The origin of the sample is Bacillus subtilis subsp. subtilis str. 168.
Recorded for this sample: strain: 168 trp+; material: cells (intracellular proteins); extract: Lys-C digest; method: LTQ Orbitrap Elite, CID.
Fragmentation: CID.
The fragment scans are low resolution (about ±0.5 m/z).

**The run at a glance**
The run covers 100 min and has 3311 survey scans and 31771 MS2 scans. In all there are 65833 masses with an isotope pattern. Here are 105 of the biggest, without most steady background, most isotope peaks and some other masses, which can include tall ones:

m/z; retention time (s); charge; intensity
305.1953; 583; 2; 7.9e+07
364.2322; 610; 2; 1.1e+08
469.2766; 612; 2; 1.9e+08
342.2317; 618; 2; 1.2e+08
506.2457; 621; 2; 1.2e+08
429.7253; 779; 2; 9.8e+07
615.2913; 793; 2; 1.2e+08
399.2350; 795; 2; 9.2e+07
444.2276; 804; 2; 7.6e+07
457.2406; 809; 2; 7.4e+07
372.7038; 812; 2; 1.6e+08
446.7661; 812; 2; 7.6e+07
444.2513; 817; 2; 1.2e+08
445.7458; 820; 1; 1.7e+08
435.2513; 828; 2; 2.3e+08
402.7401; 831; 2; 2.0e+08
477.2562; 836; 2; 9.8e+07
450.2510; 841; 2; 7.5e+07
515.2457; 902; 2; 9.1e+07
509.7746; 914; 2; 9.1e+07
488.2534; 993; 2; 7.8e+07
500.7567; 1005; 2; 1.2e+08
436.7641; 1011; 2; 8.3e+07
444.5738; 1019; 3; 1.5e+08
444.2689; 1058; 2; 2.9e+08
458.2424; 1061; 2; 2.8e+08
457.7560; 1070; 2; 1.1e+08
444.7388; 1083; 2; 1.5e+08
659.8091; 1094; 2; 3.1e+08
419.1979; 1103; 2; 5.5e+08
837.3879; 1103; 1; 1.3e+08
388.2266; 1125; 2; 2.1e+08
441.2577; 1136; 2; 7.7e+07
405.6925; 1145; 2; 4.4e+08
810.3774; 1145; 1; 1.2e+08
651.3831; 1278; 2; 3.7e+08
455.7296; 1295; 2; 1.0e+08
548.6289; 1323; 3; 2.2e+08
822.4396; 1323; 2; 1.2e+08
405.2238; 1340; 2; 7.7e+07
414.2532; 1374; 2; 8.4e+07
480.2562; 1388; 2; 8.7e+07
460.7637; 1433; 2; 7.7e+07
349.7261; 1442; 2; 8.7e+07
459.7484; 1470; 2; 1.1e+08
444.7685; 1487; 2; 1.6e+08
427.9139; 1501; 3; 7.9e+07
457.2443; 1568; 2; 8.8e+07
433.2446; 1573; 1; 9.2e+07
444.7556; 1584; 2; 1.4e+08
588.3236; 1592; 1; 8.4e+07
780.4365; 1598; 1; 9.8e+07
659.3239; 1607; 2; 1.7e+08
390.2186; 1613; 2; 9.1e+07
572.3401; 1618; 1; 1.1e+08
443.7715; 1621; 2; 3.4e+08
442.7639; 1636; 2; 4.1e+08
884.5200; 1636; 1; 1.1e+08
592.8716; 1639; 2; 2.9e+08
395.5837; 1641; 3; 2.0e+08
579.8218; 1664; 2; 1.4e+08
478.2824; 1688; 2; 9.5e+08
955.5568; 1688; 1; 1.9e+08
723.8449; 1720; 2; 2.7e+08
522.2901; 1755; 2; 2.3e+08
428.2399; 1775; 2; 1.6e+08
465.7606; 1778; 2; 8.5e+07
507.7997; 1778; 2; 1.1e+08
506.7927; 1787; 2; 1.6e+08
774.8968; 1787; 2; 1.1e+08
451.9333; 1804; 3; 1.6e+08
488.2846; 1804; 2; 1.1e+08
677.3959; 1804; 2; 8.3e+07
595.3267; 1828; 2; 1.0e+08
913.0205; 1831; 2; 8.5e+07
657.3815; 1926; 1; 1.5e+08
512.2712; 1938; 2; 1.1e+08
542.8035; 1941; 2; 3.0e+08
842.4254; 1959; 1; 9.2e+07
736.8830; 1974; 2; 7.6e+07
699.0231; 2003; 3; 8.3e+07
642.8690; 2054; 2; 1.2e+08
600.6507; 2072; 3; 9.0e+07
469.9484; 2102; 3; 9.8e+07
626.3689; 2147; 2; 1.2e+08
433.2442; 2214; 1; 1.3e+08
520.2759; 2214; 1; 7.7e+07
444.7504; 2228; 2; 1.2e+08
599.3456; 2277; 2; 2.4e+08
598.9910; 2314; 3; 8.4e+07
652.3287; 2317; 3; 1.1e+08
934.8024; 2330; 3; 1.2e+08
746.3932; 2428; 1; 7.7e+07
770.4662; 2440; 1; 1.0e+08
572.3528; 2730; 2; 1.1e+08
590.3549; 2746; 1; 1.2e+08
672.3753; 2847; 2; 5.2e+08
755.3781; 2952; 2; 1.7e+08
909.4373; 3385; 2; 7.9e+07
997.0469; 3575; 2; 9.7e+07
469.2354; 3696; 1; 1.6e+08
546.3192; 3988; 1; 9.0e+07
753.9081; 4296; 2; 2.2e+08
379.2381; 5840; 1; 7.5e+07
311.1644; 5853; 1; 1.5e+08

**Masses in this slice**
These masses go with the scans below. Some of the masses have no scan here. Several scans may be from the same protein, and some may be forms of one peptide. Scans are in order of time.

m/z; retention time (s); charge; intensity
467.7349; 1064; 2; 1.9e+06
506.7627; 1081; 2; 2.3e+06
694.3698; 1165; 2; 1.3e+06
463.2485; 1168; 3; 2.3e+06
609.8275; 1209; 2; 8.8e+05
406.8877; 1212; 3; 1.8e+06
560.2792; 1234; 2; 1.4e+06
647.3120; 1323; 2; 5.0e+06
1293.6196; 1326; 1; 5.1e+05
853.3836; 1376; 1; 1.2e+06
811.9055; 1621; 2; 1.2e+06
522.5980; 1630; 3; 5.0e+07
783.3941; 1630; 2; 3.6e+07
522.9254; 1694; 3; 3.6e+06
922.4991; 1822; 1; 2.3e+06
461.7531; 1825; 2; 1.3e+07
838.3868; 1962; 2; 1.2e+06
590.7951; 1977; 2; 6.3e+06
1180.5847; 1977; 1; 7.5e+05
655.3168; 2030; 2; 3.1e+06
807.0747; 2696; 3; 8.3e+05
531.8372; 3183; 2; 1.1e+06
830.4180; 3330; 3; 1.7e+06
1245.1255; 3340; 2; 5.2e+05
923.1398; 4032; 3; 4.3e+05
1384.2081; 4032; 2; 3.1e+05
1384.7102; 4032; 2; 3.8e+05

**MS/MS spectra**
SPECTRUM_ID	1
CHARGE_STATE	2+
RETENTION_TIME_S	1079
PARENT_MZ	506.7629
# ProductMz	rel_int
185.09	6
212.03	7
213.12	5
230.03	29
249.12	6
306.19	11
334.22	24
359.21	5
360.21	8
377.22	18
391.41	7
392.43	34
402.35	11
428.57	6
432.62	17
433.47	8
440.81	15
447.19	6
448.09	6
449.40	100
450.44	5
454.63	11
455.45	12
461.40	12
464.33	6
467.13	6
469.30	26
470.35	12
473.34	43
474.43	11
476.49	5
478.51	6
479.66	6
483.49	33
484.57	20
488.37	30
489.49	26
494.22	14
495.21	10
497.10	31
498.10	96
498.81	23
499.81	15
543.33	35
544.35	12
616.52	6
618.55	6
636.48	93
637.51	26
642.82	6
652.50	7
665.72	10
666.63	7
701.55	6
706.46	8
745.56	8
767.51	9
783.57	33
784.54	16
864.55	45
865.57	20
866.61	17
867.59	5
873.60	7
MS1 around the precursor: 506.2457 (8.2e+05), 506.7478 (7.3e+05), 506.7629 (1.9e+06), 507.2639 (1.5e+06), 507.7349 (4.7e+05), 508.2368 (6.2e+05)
Suggested sequence: DNFYARVK 99%
Source protein: Oligopeptidase PepF (pepF, O31605)
Peak labels:
mz,ion
402.35,y3+
473.34,y4+
636.48,y5+
783.57,y6+
392.43,y6++
449.40,y7++
230.03,b2+
377.22,b3+
767.51,b6+
212.03,b2-H2O+
359.21,b3-H2O+
360.21,b3-NH3+
498.10,p-H2O++
474.43,y4+ isotope
637.51,y5+ isotope
784.54,y6+ isotope

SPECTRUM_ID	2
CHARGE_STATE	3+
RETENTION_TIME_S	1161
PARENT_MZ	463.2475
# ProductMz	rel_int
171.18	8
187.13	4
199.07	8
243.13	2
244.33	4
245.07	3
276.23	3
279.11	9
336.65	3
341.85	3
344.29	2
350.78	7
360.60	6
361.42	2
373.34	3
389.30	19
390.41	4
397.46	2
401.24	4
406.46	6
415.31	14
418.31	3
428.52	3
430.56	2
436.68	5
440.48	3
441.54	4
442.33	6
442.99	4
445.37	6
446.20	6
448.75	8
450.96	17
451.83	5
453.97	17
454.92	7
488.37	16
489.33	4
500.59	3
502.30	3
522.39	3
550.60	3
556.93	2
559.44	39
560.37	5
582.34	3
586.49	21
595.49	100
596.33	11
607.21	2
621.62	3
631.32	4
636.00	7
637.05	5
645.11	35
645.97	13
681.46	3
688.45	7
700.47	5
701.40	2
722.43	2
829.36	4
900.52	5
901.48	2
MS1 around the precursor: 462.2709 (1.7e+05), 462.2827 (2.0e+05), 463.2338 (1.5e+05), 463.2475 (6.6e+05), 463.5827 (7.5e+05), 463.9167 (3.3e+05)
Suggested sequence: VVKEDEEAVLEK 99%
Source protein: Swarming motility protein SwrD (swrD, C0H412)
Peak labels:
mz,ion
276.23,y2+
389.30,y3+
488.37,y4+
559.44,y5+
688.45,y6+
595.49,y10++
645.11,y11++
199.07,b2+
700.47,b6+
350.78,b6++
829.36,b7+
415.31,b7++
900.52,b8+
450.96,b8++
556.93,b10++
586.49,y10-H2O++
171.18,a2+
390.41,y3+ isotope
489.33,y4+ isotope
560.37,y5+ isotope
701.40,b6+ isotope
901.48,b8+ isotope

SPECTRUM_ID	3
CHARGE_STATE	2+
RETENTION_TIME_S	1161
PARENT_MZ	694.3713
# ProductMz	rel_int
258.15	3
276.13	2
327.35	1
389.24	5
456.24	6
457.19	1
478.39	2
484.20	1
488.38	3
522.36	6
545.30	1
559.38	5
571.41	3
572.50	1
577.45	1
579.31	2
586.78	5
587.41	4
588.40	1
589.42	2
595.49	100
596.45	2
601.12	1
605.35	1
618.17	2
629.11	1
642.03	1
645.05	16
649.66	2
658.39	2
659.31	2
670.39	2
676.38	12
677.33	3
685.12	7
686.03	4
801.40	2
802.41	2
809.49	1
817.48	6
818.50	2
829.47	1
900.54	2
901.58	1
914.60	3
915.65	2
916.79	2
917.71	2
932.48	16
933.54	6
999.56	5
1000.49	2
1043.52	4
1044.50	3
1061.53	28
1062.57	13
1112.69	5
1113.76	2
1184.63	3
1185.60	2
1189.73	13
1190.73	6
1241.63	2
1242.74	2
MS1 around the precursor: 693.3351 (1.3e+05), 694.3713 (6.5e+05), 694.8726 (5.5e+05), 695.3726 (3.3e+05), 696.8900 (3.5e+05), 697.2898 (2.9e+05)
Same neutral mass as scan 2, at another charge and at about the same time. Shared peaks include scan 2's b7+, b8+, y3+, y4+, y5+, y10++ and y11++.
Suggested sequence: VVKEDEEAVLEK 99%
Source protein: Swarming motility protein SwrD (swrD, C0H412)
Peak labels:
mz,ion
389.24,y3+
488.38,y4+
559.38,y5+
817.48,y7+
932.48,y8+
1061.53,y9+
1189.73,y10+
595.49,y10++
645.05,y11++
456.24,b4+
571.41,b5+
829.47,b7+
900.54,b8+
999.56,b9+
1112.69,b10+
1241.63,b11+
258.15,y2-H2O+
670.39,y6-H2O+
914.60,y8-H2O+
1043.52,y9-H2O+
522.36,y9-H2O++
457.19,b4+ isotope
818.50,y7+ isotope
901.58,b8+ isotope
915.65,y8-H2O+ isotope
933.54,y8+ isotope
1000.49,b9+ isotope
1062.57,y9+ isotope
1113.76,b10+ isotope
1190.73,y10+ isotope
1242.74,b11+ isotope

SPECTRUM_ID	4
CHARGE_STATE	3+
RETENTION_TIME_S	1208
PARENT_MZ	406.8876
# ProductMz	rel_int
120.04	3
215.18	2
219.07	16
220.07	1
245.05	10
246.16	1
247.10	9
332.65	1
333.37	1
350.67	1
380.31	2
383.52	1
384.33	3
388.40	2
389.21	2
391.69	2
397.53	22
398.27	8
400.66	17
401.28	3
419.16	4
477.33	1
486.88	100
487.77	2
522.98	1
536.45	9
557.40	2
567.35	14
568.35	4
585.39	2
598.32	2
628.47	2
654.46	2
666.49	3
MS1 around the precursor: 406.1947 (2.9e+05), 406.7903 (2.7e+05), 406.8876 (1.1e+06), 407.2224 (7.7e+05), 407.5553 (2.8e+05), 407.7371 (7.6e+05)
Suggested sequence: FVGDSRIPAEK 95%
Source protein: Menaquinol:cytochrome c reductase cytochrome c subunit (qcrC, P46913)
Peak labels:
mz,ion
400.66,y7++
486.88,y9++
536.45,y10++
247.10,b2+
419.16,b4+
219.07,a2+
245.05,b5-H2O++ or b5-NH3++

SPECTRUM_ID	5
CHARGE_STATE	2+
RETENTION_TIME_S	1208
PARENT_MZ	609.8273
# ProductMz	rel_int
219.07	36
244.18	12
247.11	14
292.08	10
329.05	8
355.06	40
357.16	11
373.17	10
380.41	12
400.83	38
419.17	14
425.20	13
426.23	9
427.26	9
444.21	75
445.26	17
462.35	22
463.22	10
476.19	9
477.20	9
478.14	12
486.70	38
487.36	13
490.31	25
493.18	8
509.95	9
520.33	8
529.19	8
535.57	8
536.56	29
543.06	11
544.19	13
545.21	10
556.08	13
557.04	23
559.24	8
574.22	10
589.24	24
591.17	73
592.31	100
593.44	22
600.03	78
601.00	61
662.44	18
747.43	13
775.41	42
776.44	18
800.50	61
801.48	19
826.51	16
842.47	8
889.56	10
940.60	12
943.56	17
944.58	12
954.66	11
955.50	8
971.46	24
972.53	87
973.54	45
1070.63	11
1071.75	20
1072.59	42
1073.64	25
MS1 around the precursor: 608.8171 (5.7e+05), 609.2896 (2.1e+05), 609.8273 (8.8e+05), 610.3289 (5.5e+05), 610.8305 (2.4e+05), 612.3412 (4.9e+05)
The same neutral mass as scan 4, at another charge and at about the same time. Shared peaks include that scan's b2+, b4+, y7++, y9++ and y10++.
Suggested sequence: FVGDSRIPAEK 99%
Source protein: Menaquinol:cytochrome c reductase cytochrome c subunit (qcrC, P46913)
Peak labels:
mz,ion
444.21,y4+
800.50,y7+
400.83,y7++
972.53,y9+
486.70,y9++
1071.75,y10+
536.56,y10++
247.11,b2+
419.17,b4+
662.44,b6+
775.41,b7+
943.56,b9+
1072.59,b10+
219.07,a2+
747.43,a7+
445.26,y4+ isotope
776.44,b7+ isotope
801.48,y7+ isotope
944.58,b9+ isotope
973.54,y9+ isotope
1073.64,b10+ isotope

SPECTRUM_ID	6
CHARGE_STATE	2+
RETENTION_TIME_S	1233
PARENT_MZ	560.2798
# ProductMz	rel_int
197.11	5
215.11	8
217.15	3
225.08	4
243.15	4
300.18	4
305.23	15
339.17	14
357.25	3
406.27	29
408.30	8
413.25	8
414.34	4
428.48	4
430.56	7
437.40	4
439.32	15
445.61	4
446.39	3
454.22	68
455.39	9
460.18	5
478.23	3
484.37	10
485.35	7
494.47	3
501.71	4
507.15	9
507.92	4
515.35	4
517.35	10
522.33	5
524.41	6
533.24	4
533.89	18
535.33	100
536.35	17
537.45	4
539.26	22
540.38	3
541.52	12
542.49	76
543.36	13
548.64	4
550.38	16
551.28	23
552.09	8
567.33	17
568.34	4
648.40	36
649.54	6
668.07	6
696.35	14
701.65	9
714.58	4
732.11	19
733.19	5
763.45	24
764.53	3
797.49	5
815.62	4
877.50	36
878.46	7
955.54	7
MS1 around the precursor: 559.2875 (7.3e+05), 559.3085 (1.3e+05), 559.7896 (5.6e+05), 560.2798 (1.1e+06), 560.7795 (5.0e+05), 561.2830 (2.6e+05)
Suggested sequence: EINDIETGTK 99%
Source protein: Uncharacterized protein YkzF (ykzF, O31697)
Peak labels:
mz,ion
305.23,y3+
406.27,y4+
535.33,y5+
648.40,y6+
763.45,y7+
877.50,y8+
439.32,y8++
243.15,b2+
357.25,b3+
517.35,y5-H2O+
225.08,b2-H2O+
339.17,b3-H2O+
454.22,b4-H2O+
567.33,b5-H2O+
696.35,b6-H2O+
797.49,b7-H2O+
955.54,b9-H2O+
215.11,a2+
551.28,p-H2O++
455.39,b4-H2O+ isotope
536.35,y5+ isotope
649.54,y6+ isotope
764.53,y7+ isotope
878.46,y8+ isotope

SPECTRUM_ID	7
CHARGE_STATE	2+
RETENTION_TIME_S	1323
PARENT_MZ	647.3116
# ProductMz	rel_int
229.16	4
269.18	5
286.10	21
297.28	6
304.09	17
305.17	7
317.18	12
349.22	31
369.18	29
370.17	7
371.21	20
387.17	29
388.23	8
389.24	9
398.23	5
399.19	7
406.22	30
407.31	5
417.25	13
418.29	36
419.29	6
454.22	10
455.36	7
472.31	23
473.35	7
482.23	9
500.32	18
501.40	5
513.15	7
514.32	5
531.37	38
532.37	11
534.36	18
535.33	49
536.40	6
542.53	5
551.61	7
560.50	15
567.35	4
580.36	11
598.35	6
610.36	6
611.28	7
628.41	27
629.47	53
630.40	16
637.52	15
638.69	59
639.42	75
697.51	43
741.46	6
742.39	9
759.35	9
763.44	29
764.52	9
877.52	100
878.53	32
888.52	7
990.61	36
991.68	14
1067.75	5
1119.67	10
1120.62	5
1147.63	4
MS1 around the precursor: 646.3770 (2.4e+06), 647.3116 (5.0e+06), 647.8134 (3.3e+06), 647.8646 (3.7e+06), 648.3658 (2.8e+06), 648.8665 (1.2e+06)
Relative to scan 6, this peptide measures about 174.06 Da heavier. Recurring here: that scan's y4+, y5+, y7+ and y8+. Moved by the same mass: that scan's b2+ to 417.25 (b4+ here), b3+ to 531.37 (b5+ here).
Suggested sequence: SSEINDIETGTK 99%
Source protein: Uncharacterized protein YkzF (ykzF, O31697)
Peak labels:
mz,ion
406.22,y4+
535.33,y5+
763.44,y7+
877.52,y8+
990.61,y9+
1119.67,y10+
560.50,y10++
304.09,b3+
417.25,b4+
531.37,b5+
759.35,b7+
888.52,b8+
1147.63,b11+
286.10,b3-H2O+
399.19,b4-H2O+
513.15,b5-H2O+
741.46,b7-H2O+
742.39,b7-NH3+
389.24,a4+ or y4-NH3+
638.69,p-H2O++
407.31,y4+ isotope
532.37,b5+ isotope
536.40,y5+ isotope
764.52,y7+ isotope
878.53,y8+ isotope
991.68,y9+ isotope
1120.62,y10+ isotope

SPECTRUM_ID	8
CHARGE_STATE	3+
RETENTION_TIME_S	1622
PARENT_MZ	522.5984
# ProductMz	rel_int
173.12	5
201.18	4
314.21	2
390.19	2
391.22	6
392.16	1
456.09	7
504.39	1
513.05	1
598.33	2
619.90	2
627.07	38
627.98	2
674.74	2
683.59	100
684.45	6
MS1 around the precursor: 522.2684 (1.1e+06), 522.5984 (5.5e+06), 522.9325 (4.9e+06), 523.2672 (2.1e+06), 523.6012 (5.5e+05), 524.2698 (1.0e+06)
Suggested sequence: SLIGERFTEEEQK 90%
Source protein: Uncharacterized protein YkzF (ykzF, O31697)
Peak labels:
mz,ion
627.07,y10++
683.59,y11++
201.18,b2+
314.21,b3+
173.12,a2+

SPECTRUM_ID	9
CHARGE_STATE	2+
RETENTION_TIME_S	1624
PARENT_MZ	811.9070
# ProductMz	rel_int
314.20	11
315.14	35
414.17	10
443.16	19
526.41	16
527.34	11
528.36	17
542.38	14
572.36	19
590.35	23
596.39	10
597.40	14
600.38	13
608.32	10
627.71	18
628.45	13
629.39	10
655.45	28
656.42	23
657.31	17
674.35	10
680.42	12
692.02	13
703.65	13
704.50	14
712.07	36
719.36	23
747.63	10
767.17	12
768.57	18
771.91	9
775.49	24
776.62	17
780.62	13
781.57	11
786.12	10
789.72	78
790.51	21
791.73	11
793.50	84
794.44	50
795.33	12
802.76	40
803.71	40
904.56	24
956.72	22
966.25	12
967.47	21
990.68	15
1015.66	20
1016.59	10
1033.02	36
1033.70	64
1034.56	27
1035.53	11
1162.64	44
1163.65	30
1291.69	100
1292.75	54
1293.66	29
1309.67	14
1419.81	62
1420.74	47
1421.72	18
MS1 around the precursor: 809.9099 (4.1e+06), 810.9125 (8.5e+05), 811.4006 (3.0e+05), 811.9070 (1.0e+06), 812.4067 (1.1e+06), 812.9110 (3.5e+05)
Suggested sequence: SLIGERFTEEEQK(+57.02) 70%
Source protein: Uncharacterized protein YkzF (ykzF, O31697), if the peptide is right
Peak labels:
mz,ion
590.35,y4+
719.36,y5+
967.47,y7+
1309.67,y10+
655.45,y10++
712.07,y11++
768.57,y12++
904.56,b8+
1033.70,b9+
1162.64,b10+
1291.69,b11+
1419.81,b12+
572.36,y4-H2O+
1015.66,b9-H2O+
628.45,a6+
775.49,a7+
314.20,b3+ or y2-H2O+
802.76,p-H2O++
1034.56,b9+ isotope
1163.65,b10+ isotope
1292.75,b11+ isotope
1420.74,b12+ isotope

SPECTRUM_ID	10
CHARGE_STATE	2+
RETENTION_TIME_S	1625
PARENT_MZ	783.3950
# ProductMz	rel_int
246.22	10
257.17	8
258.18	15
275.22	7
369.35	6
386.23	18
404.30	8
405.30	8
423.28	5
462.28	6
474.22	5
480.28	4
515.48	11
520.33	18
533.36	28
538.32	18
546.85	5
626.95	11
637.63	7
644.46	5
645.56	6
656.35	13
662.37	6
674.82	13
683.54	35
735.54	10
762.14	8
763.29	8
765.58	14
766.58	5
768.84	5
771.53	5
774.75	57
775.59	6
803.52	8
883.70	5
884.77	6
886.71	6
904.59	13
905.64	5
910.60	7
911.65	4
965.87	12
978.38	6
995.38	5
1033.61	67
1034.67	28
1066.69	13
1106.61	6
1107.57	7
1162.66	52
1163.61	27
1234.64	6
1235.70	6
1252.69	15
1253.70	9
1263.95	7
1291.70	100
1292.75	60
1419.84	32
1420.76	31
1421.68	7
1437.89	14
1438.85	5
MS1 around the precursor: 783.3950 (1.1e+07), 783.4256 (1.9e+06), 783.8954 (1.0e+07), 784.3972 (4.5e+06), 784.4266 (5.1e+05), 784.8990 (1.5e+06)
Suggested sequence: SLIGERFTEEEQK 99%
Source protein: Uncharacterized protein YkzF (ykzF, O31697)
Peak labels:
mz,ion
275.22,y2+
404.30,y3+
533.36,y4+
662.37,y5+
910.60,y7+
1066.69,y8+
1252.69,y10+
626.95,y10++
683.54,y11++
656.35,b6+
803.52,b7+
904.59,b8+
1033.61,b9+
1162.66,b10+
1291.70,b11+
1419.84,b12+
257.17,y2-H2O+
258.18,y2-NH3+
386.23,y3-H2O+
644.46,y5-H2O+
1234.64,y10-H2O+
1235.70,y10-NH3+
886.71,b8-H2O+
774.75,p-H2O++
905.64,b8+ isotope
911.65,y7+ isotope
1034.67,b9+ isotope
1163.61,b10+ isotope
1253.70,y10+ isotope
1292.75,b11+ isotope
1420.76,b12+ isotope

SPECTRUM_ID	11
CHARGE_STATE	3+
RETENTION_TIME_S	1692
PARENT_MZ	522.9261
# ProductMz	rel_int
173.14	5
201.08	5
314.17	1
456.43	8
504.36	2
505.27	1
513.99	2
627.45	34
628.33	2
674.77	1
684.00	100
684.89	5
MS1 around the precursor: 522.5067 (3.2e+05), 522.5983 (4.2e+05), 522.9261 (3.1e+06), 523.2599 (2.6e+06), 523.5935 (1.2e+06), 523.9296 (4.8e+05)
Relative to scan 8, this peptide measures about 0.98 Da heavier. Shared peaks include scan 8's b2+, b3+, y10++ and y11++.
Suggested sequence: SLIGERFTEEEQ(+0.98)K 70%; else SLIGER(+0.98)FTEEEQK 5%
The doubt is over which residue is modified.
Source protein: Uncharacterized protein YkzF (ykzF, O31697), if the peptide is right
Peak labels for the first candidate:
mz,ion
627.45,y10++
684.00,y11++
201.08,b2+
314.17,b3+
173.14,a2+

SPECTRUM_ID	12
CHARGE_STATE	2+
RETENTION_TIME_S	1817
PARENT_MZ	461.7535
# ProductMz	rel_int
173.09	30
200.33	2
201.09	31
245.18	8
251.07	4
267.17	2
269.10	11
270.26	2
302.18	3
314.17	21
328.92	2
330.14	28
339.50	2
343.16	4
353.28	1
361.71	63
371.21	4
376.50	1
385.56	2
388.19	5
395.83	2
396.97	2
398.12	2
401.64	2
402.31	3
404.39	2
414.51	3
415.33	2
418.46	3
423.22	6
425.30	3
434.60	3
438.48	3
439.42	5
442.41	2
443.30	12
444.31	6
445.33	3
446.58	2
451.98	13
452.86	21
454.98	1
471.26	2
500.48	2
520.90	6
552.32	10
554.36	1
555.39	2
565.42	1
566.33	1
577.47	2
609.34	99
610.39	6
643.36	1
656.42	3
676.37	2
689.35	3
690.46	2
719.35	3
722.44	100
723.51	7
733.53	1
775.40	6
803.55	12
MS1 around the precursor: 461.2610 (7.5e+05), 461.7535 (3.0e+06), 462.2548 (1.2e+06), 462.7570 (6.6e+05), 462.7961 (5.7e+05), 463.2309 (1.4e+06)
Against scan 8, this peptide measures about 643.28 Da lighter. The peaks in common include scan 8's b2+ and b3+. Shifted by that mass, divided by the ion's charge: scan 8's y11++ to 361.71 (y6++ here).
Suggested sequence: SLIGERFT 99%
Source protein: Uncharacterized protein YkzF (ykzF, O31697)
Peak labels:
mz,ion
267.17,y2+
423.22,y3+
552.32,y4+
609.34,y5+
722.44,y6+
361.71,y6++
201.09,b2+
314.17,b3+
371.21,b4+
656.42,b6+
803.55,b7+
173.09,a2+
452.86,p-H2O++
610.39,y5+ isotope
723.51,y6+ isotope

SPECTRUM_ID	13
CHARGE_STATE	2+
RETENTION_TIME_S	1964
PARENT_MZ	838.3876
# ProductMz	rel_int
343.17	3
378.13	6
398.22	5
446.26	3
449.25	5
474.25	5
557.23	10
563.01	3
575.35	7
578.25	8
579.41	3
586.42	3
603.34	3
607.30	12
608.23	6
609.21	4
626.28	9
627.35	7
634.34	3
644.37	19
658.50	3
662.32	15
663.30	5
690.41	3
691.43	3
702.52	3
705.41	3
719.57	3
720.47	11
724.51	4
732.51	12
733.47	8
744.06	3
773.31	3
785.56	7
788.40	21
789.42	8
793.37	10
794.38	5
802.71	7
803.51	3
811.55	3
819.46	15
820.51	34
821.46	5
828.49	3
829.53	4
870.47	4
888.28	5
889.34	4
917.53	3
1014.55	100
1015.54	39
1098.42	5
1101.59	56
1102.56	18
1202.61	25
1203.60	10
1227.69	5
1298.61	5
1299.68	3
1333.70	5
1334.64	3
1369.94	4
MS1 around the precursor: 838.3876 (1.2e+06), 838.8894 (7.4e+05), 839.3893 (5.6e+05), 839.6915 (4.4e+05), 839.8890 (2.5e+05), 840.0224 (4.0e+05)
Suggested sequence: AGVDMTSPEPIEAAC(+57.02)K 99%
Source protein: Oligopeptidase PepF (pepF, O31605)
Peak labels:
mz,ion
378.13,y3+
449.25,y4+
578.25,y5+
788.40,y7+
917.53,y8+
1014.55,y9+
1101.59,y10+
1202.61,y11+
1333.70,y12+
343.17,b4+
474.25,b5+
575.35,b6+
662.32,b7+
888.28,b9+
1098.42,b11+
1227.69,b12+
1298.61,b13+
557.23,b6-H2O+
644.37,b7-H2O+
870.47,b9-H2O+
446.26,a5+
634.34,a7+
829.53,p-H2O++
579.41,y5+ isotope
663.30,b7+ isotope
789.42,y7+ isotope
889.34,b9+ isotope
1015.54,y9+ isotope
1102.56,y10+ isotope
1203.60,y11+ isotope
1299.68,b13+ isotope
1334.64,y12+ isotope

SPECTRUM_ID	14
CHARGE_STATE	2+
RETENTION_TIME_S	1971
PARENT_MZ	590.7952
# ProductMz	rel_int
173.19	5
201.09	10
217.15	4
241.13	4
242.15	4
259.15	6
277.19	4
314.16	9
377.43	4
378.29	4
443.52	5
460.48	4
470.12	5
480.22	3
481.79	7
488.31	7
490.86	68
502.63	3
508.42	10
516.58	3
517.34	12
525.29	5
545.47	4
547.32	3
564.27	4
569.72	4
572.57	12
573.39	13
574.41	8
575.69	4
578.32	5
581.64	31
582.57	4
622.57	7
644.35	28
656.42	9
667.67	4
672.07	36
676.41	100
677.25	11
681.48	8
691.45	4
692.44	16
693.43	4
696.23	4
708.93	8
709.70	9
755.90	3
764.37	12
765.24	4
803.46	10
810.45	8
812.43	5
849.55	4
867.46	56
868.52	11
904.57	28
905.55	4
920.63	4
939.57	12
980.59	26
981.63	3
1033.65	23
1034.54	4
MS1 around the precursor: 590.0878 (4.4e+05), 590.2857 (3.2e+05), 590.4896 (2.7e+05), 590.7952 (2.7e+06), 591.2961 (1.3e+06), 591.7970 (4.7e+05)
Against scan 12, this peptide measures about 258.08 Da heavier. Recurring here: scan 12's b2+, b3+, b6+ and b7+. Moved by the same mass: that scan's y2+ to 525.29 (y4+ here), y3+ to 681.48 (y5+ here), y4+ to 810.45 (y6+ here), y5+ to 867.46 (y7+ here), y6+ to 980.59 (y8+ here).
Suggested sequence: SLIGERFTEE 99%
Source protein: Uncharacterized protein YkzF (ykzF, O31697)
Peak labels:
mz,ion
277.19,y2+
378.29,y3+
525.29,y4+
681.48,y5+
810.45,y6+
867.46,y7+
980.59,y8+
490.86,y8++
201.09,b2+
314.16,b3+
656.42,b6+
803.46,b7+
904.57,b8+
1033.65,b9+
517.34,b9++
259.15,y2-H2O+
849.55,y7-H2O+
173.19,a2+
581.64,p-H2O++
868.52,y7+ isotope
905.55,b8+ isotope
981.63,y8+ isotope
1034.54,b9+ isotope

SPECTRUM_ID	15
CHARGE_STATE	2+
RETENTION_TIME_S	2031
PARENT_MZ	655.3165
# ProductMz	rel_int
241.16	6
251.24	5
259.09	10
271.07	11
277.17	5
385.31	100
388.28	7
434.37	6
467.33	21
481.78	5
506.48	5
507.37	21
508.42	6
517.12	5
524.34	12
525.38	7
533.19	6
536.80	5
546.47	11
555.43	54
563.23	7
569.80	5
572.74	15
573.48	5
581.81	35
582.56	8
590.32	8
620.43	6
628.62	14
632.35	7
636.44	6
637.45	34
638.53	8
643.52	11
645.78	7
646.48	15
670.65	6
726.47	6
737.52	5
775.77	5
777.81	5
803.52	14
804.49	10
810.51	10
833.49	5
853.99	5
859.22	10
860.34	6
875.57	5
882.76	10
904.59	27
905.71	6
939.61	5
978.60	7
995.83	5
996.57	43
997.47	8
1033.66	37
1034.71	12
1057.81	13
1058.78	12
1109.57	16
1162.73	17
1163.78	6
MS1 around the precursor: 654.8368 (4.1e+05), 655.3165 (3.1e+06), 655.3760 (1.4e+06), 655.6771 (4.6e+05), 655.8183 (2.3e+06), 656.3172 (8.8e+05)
Relative to scan 14, this peptide measures about 129.04 Da heavier. The peaks in common include scan 14's b7+, b8+, b9+ and y2+. Moved by the same mass, divided by the ion's charge: that scan's b9++ to 581.81 (b10++ here), y3+ to 507.37 (y4+ here), y5+ to 810.51 (y6+ here), y6+ to 939.61 (y7+ here), y7+ to 996.57 (y8+ here).
Suggested sequence: SLIGERFTEEE 99%
Source protein: Uncharacterized protein YkzF (ykzF, O31697)
Peak labels:
mz,ion
277.17,y2+
507.37,y4+
810.51,y6+
939.61,y7+
996.57,y8+
1109.57,y9+
555.43,y9++
803.52,b7+
904.59,b8+
1033.66,b9+
1162.73,b10+
581.81,b10++
388.28,y3-H2O+
636.44,y5-H2O+
978.60,y8-H2O+
546.47,y9-H2O++
646.48,p-H2O++
508.42,y4+ isotope
905.71,b8+ isotope
997.47,y8+ isotope
1034.71,b9+ isotope
1163.78,b10+ isotope

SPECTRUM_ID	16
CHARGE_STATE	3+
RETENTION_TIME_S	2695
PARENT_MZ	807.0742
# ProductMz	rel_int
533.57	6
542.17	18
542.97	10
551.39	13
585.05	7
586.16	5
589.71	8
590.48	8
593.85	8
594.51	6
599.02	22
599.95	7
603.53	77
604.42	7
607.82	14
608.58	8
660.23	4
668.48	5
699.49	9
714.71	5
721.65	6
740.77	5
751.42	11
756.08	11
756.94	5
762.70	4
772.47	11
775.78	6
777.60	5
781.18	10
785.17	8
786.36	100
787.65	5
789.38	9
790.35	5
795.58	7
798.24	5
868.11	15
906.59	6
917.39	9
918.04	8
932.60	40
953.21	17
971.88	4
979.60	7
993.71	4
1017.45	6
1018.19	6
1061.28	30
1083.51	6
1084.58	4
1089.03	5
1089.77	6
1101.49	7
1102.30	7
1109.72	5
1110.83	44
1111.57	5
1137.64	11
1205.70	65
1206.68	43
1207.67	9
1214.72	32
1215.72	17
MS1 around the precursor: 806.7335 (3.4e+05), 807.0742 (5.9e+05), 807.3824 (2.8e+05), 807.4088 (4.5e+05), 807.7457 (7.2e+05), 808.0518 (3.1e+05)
Suggested sequence: SAREAALSNNSIPEEVYDNLVK 90%
Source protein: Oligopeptidase PepF (pepF, O31605)
Peak labels:
mz,ion
751.42,y6+
979.60,y8+
1205.70,y10+
603.53,y10++
917.39,y16++
953.21,y17++
699.49,b7+
786.36,b8+
551.39,b11++
1214.72,b12+
607.82,b12++
599.02,b12-H2O++
1206.68,y10+ isotope
1215.72,b12+ isotope

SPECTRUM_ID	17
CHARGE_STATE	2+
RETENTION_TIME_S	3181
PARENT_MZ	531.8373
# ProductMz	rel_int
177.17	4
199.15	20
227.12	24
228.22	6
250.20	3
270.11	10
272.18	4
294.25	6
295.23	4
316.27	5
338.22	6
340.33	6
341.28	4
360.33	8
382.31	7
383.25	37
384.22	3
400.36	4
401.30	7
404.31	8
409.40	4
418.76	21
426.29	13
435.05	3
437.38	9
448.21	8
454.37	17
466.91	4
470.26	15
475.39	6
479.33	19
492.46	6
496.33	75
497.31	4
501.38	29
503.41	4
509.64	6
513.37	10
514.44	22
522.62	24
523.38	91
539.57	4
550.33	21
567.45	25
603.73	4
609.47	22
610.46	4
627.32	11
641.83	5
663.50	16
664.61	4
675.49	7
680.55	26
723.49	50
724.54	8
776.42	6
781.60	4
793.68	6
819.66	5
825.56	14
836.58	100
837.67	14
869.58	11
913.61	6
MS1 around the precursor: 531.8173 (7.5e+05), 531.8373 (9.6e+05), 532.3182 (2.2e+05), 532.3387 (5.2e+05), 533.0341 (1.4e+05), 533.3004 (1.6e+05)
Suggested sequence: LLLNILINH 99%
Source protein: Uncharacterized protein YkzF (ykzF, O31697)
Peak labels:
mz,ion
270.11,y2+
383.25,y3+
496.33,y4+
609.47,y5+
723.49,y6+
836.58,y7+
418.76,y7++
475.39,y8++
227.12,b2+
340.33,b3+
454.37,b4+
567.45,b5+
680.55,b6+
793.68,b7+
479.33,y4-NH3+
437.38,b4-NH3+
550.33,b5-NH3+
663.50,b6-NH3+
199.15,a2+
384.22,y3+ isotope
497.31,y4+ isotope
610.46,y5+ isotope
664.61,b6-NH3+ isotope
724.54,y6+ isotope
837.67,y7+ isotope

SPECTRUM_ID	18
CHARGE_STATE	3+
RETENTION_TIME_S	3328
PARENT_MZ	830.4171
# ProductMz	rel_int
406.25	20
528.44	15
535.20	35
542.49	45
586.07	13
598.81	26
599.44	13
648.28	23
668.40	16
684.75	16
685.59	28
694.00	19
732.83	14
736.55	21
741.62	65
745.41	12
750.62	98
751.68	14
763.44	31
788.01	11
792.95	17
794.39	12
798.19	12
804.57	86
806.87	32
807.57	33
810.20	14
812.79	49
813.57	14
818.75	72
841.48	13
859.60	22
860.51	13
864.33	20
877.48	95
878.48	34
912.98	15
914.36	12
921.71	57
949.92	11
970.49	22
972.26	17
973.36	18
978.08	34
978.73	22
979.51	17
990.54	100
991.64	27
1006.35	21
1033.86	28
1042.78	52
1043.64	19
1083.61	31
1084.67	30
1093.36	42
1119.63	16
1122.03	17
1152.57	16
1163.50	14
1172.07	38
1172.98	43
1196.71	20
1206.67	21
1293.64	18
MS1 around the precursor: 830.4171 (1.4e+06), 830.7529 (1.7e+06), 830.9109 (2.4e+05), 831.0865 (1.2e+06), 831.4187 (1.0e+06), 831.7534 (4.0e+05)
Relative to scan 7, this peptide measures about 1195.62 Da heavier. Shared peaks include scan 7's y4+, y5+, y7+, y8+, y9+ and y10+.
Suggested sequence: INHEYAIELLSSEINDIETGTK 99%
Source protein: Uncharacterized protein YkzF (ykzF, O31697)
Peak labels:
mz,ion
406.25,y4+
535.20,y5+
648.28,y6+
763.44,y7+
877.48,y8+
990.54,y9+
1119.63,y10+
1206.67,y11+
1293.64,y12+
841.48,b7+
970.49,b8+
1083.61,b9+
542.49,b9++
1196.71,b10+
598.81,b10++
750.62,b13++
806.87,b14++
921.71,b16++
978.08,b17++
1042.78,b18++
1093.36,b19++
1172.07,b21++
745.41,y7-H2O+
798.19,b14-H2O++
878.48,y8+ isotope
991.64,y9+ isotope

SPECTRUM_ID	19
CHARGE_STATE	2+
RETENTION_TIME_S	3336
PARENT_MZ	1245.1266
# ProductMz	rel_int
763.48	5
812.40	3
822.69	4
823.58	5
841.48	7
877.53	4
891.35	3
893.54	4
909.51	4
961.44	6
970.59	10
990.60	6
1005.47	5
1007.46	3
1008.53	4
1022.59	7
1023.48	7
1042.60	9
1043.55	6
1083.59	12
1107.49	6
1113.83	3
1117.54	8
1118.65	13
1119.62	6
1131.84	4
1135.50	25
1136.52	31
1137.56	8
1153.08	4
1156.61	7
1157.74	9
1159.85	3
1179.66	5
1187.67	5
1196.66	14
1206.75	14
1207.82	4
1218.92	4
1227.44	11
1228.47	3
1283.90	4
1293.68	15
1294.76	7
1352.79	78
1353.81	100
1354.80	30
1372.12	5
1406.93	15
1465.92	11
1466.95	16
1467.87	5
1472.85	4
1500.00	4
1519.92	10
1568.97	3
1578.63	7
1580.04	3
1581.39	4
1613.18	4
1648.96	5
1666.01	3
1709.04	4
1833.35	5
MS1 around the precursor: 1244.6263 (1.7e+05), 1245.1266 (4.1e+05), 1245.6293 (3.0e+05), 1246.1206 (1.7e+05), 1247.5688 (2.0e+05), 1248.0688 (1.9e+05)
Same neutral mass as scan 18, at another charge and at about the same time. Recurring here: that scan's b10+, b18++, y7+, y8+, y9+, y10+, y11+ and y12+.
Suggested sequence: INHEYAIELLSSEINDIETGTK 99%
Source protein: Uncharacterized protein YkzF (ykzF, O31697)
Peak labels:
mz,ion
763.48,y7+
877.53,y8+
990.60,y9+
1119.62,y10+
1206.75,y11+
1293.68,y12+
1406.93,y13+
1519.92,y14+
1648.96,y15+
1131.84,y20++
841.48,b7+
970.59,b8+
1083.59,b9+
1196.66,b10+
1042.60,b18++
823.58,b7-H2O+
1179.66,b10-NH3+
1352.79,b12-H2O+
1353.81,b12-NH3+
1709.04,b15-H2O+
1207.82,y11+ isotope
1294.76,y12+ isotope
1354.80,b12-NH3+ isotope

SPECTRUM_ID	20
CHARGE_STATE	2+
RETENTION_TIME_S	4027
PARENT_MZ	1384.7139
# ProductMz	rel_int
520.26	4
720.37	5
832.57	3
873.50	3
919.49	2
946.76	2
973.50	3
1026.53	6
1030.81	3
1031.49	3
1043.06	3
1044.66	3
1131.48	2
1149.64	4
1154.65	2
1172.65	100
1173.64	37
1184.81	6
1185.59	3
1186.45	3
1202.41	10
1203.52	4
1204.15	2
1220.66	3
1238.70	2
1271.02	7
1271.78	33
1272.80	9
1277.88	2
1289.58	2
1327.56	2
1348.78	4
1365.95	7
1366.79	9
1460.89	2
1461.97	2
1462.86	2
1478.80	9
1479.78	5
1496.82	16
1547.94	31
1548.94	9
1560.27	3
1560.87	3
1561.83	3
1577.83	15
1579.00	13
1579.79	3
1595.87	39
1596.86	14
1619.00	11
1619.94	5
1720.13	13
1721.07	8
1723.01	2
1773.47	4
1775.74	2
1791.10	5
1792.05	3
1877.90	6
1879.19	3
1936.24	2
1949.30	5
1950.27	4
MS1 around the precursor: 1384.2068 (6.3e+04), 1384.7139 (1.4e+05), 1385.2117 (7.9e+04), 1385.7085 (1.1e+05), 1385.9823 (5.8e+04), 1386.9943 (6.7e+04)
Suggested sequence: AGNLYTQAASATAYLVPEILSIEEDK with an M+1 precursor 90%
Source protein: Oligopeptidase PepF (pepF, O31605)
Peak labels:
mz,ion
520.26,y4+
1172.65,y10+
1271.78,y11+
1547.94,y13+
1619.00,y14+
1720.13,y15+
1791.10,y16+
1348.78,y25++
1149.64,b12+
1220.66,b13+
1496.82,b15+
1595.87,b16+
1154.65,y10-H2O+
873.50,b9-NH3+
1031.49,b11-NH3+
1478.80,b15-H2O+
1577.83,b16-H2O+
1366.79,y12-H2O+ or b14-NH3+
1173.64,y10+ isotope
1272.80,y11+ isotope
1548.94,y13+ isotope
1579.00,b16-H2O+ isotope
1596.86,b16+ isotope
1619.94,y14+ isotope
1721.07,y15+ isotope
1792.05,y16+ isotope

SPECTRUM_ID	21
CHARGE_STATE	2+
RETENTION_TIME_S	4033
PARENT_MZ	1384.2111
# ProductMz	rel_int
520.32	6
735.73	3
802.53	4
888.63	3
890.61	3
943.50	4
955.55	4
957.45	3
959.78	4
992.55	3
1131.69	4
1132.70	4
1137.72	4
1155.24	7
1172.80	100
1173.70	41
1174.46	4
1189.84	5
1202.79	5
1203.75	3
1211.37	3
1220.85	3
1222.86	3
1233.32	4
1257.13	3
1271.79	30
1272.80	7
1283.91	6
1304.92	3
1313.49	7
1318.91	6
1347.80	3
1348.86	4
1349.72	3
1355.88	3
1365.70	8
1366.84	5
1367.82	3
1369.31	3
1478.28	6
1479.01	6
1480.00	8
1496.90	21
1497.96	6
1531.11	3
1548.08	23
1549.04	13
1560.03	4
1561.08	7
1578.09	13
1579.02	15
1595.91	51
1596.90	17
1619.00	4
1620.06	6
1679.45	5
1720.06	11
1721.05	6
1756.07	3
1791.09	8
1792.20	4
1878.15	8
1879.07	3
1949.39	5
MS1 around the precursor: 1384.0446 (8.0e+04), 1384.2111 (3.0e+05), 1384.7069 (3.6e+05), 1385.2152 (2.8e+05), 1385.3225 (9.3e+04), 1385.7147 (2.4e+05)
Suggested sequence: AGNLYTQAASATAYLVPEILSIEEDK 90%
Source protein: Oligopeptidase PepF (pepF, O31605)
Peak labels:
mz,ion
520.32,y4+
1172.80,y10+
1271.79,y11+
1548.08,y13+
1619.00,y14+
1720.06,y15+
1791.09,y16+
1878.15,y17+
1348.86,y25++
890.61,b9+
1220.85,b13+
1496.90,b15+
1595.91,b16+
802.53,b8-NH3+
1131.69,b12-H2O+
1132.70,b12-NH3+
1202.79,b13-H2O+
1365.70,b14-H2O+
1479.01,b15-H2O+
1480.00,b15-NH3+
1578.09,b16-H2O+
1579.02,b16-NH3+
1355.88,a14+
1173.70,y10+ isotope
1272.80,y11+ isotope
1497.96,b15+ isotope
1549.04,y13+ isotope
1596.90,b16+ isotope
1721.05,y15+ isotope
1792.20,y16+ isotope
1879.07,y17+ isotope

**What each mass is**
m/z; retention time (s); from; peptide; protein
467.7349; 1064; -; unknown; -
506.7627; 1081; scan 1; DNFYARVK; pepF
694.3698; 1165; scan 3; VVKEDEEAVLEK; swrD
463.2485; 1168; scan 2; VVKEDEEAVLEK; swrD
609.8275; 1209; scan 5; FVGDSRIPAEK; qcrC
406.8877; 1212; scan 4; FVGDSRIPAEK; qcrC
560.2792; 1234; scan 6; EINDIETGTK; ykzF
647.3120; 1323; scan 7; SSEINDIETGTK; ykzF
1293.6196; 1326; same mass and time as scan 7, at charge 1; SSEINDIETGTK; ykzF
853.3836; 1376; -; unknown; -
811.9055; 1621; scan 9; SLIGERFTEEEQK(+57.02) (uncertain); ykzF, if the peptide is right
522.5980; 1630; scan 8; SLIGERFTEEEQK; ykzF
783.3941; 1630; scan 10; SLIGERFTEEEQK; ykzF
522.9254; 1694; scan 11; SLIGERFTEEEQ(+0.98)K (uncertain); ykzF, if the peptide is right
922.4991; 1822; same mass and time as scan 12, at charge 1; SLIGERFT; ykzF
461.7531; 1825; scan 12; SLIGERFT; ykzF
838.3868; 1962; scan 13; AGVDMTSPEPIEAAC(+57.02)K; pepF
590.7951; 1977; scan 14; SLIGERFTEE; ykzF
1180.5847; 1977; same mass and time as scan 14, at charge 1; SLIGERFTEE; ykzF
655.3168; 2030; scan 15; SLIGERFTEEE; ykzF
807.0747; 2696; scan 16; SAREAALSNNSIPEEVYDNLVK; pepF
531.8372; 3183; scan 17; LLLNILINH; ykzF
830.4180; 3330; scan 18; INHEYAIELLSSEINDIETGTK; ykzF
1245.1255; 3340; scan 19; INHEYAIELLSSEINDIETGTK; ykzF
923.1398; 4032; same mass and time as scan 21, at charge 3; AGNLYTQAASATAYLVPEILSIEEDK; pepF
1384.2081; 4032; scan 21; AGNLYTQAASATAYLVPEILSIEEDK; pepF
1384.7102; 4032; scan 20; AGNLYTQAASATAYLVPEILSIEEDK with an M+1 precursor; pepF

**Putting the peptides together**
- Scans 1, 13, 16, 20 and 21: 4 peptides of Oligopeptidase PepF (pepF, O31605). These scans cover residues 164-189, 309-316, 320-341 and 636-651 of its 670 residues.
- Scans 6, 7, 8, 10, 12, 14, 15, 17, 18 and 19: 8 peptides of Uncharacterized protein YkzF (ykzF, O31697). These scans cover residues 4-44 of its 65 residues. Scans 9 and 11 may belong here too.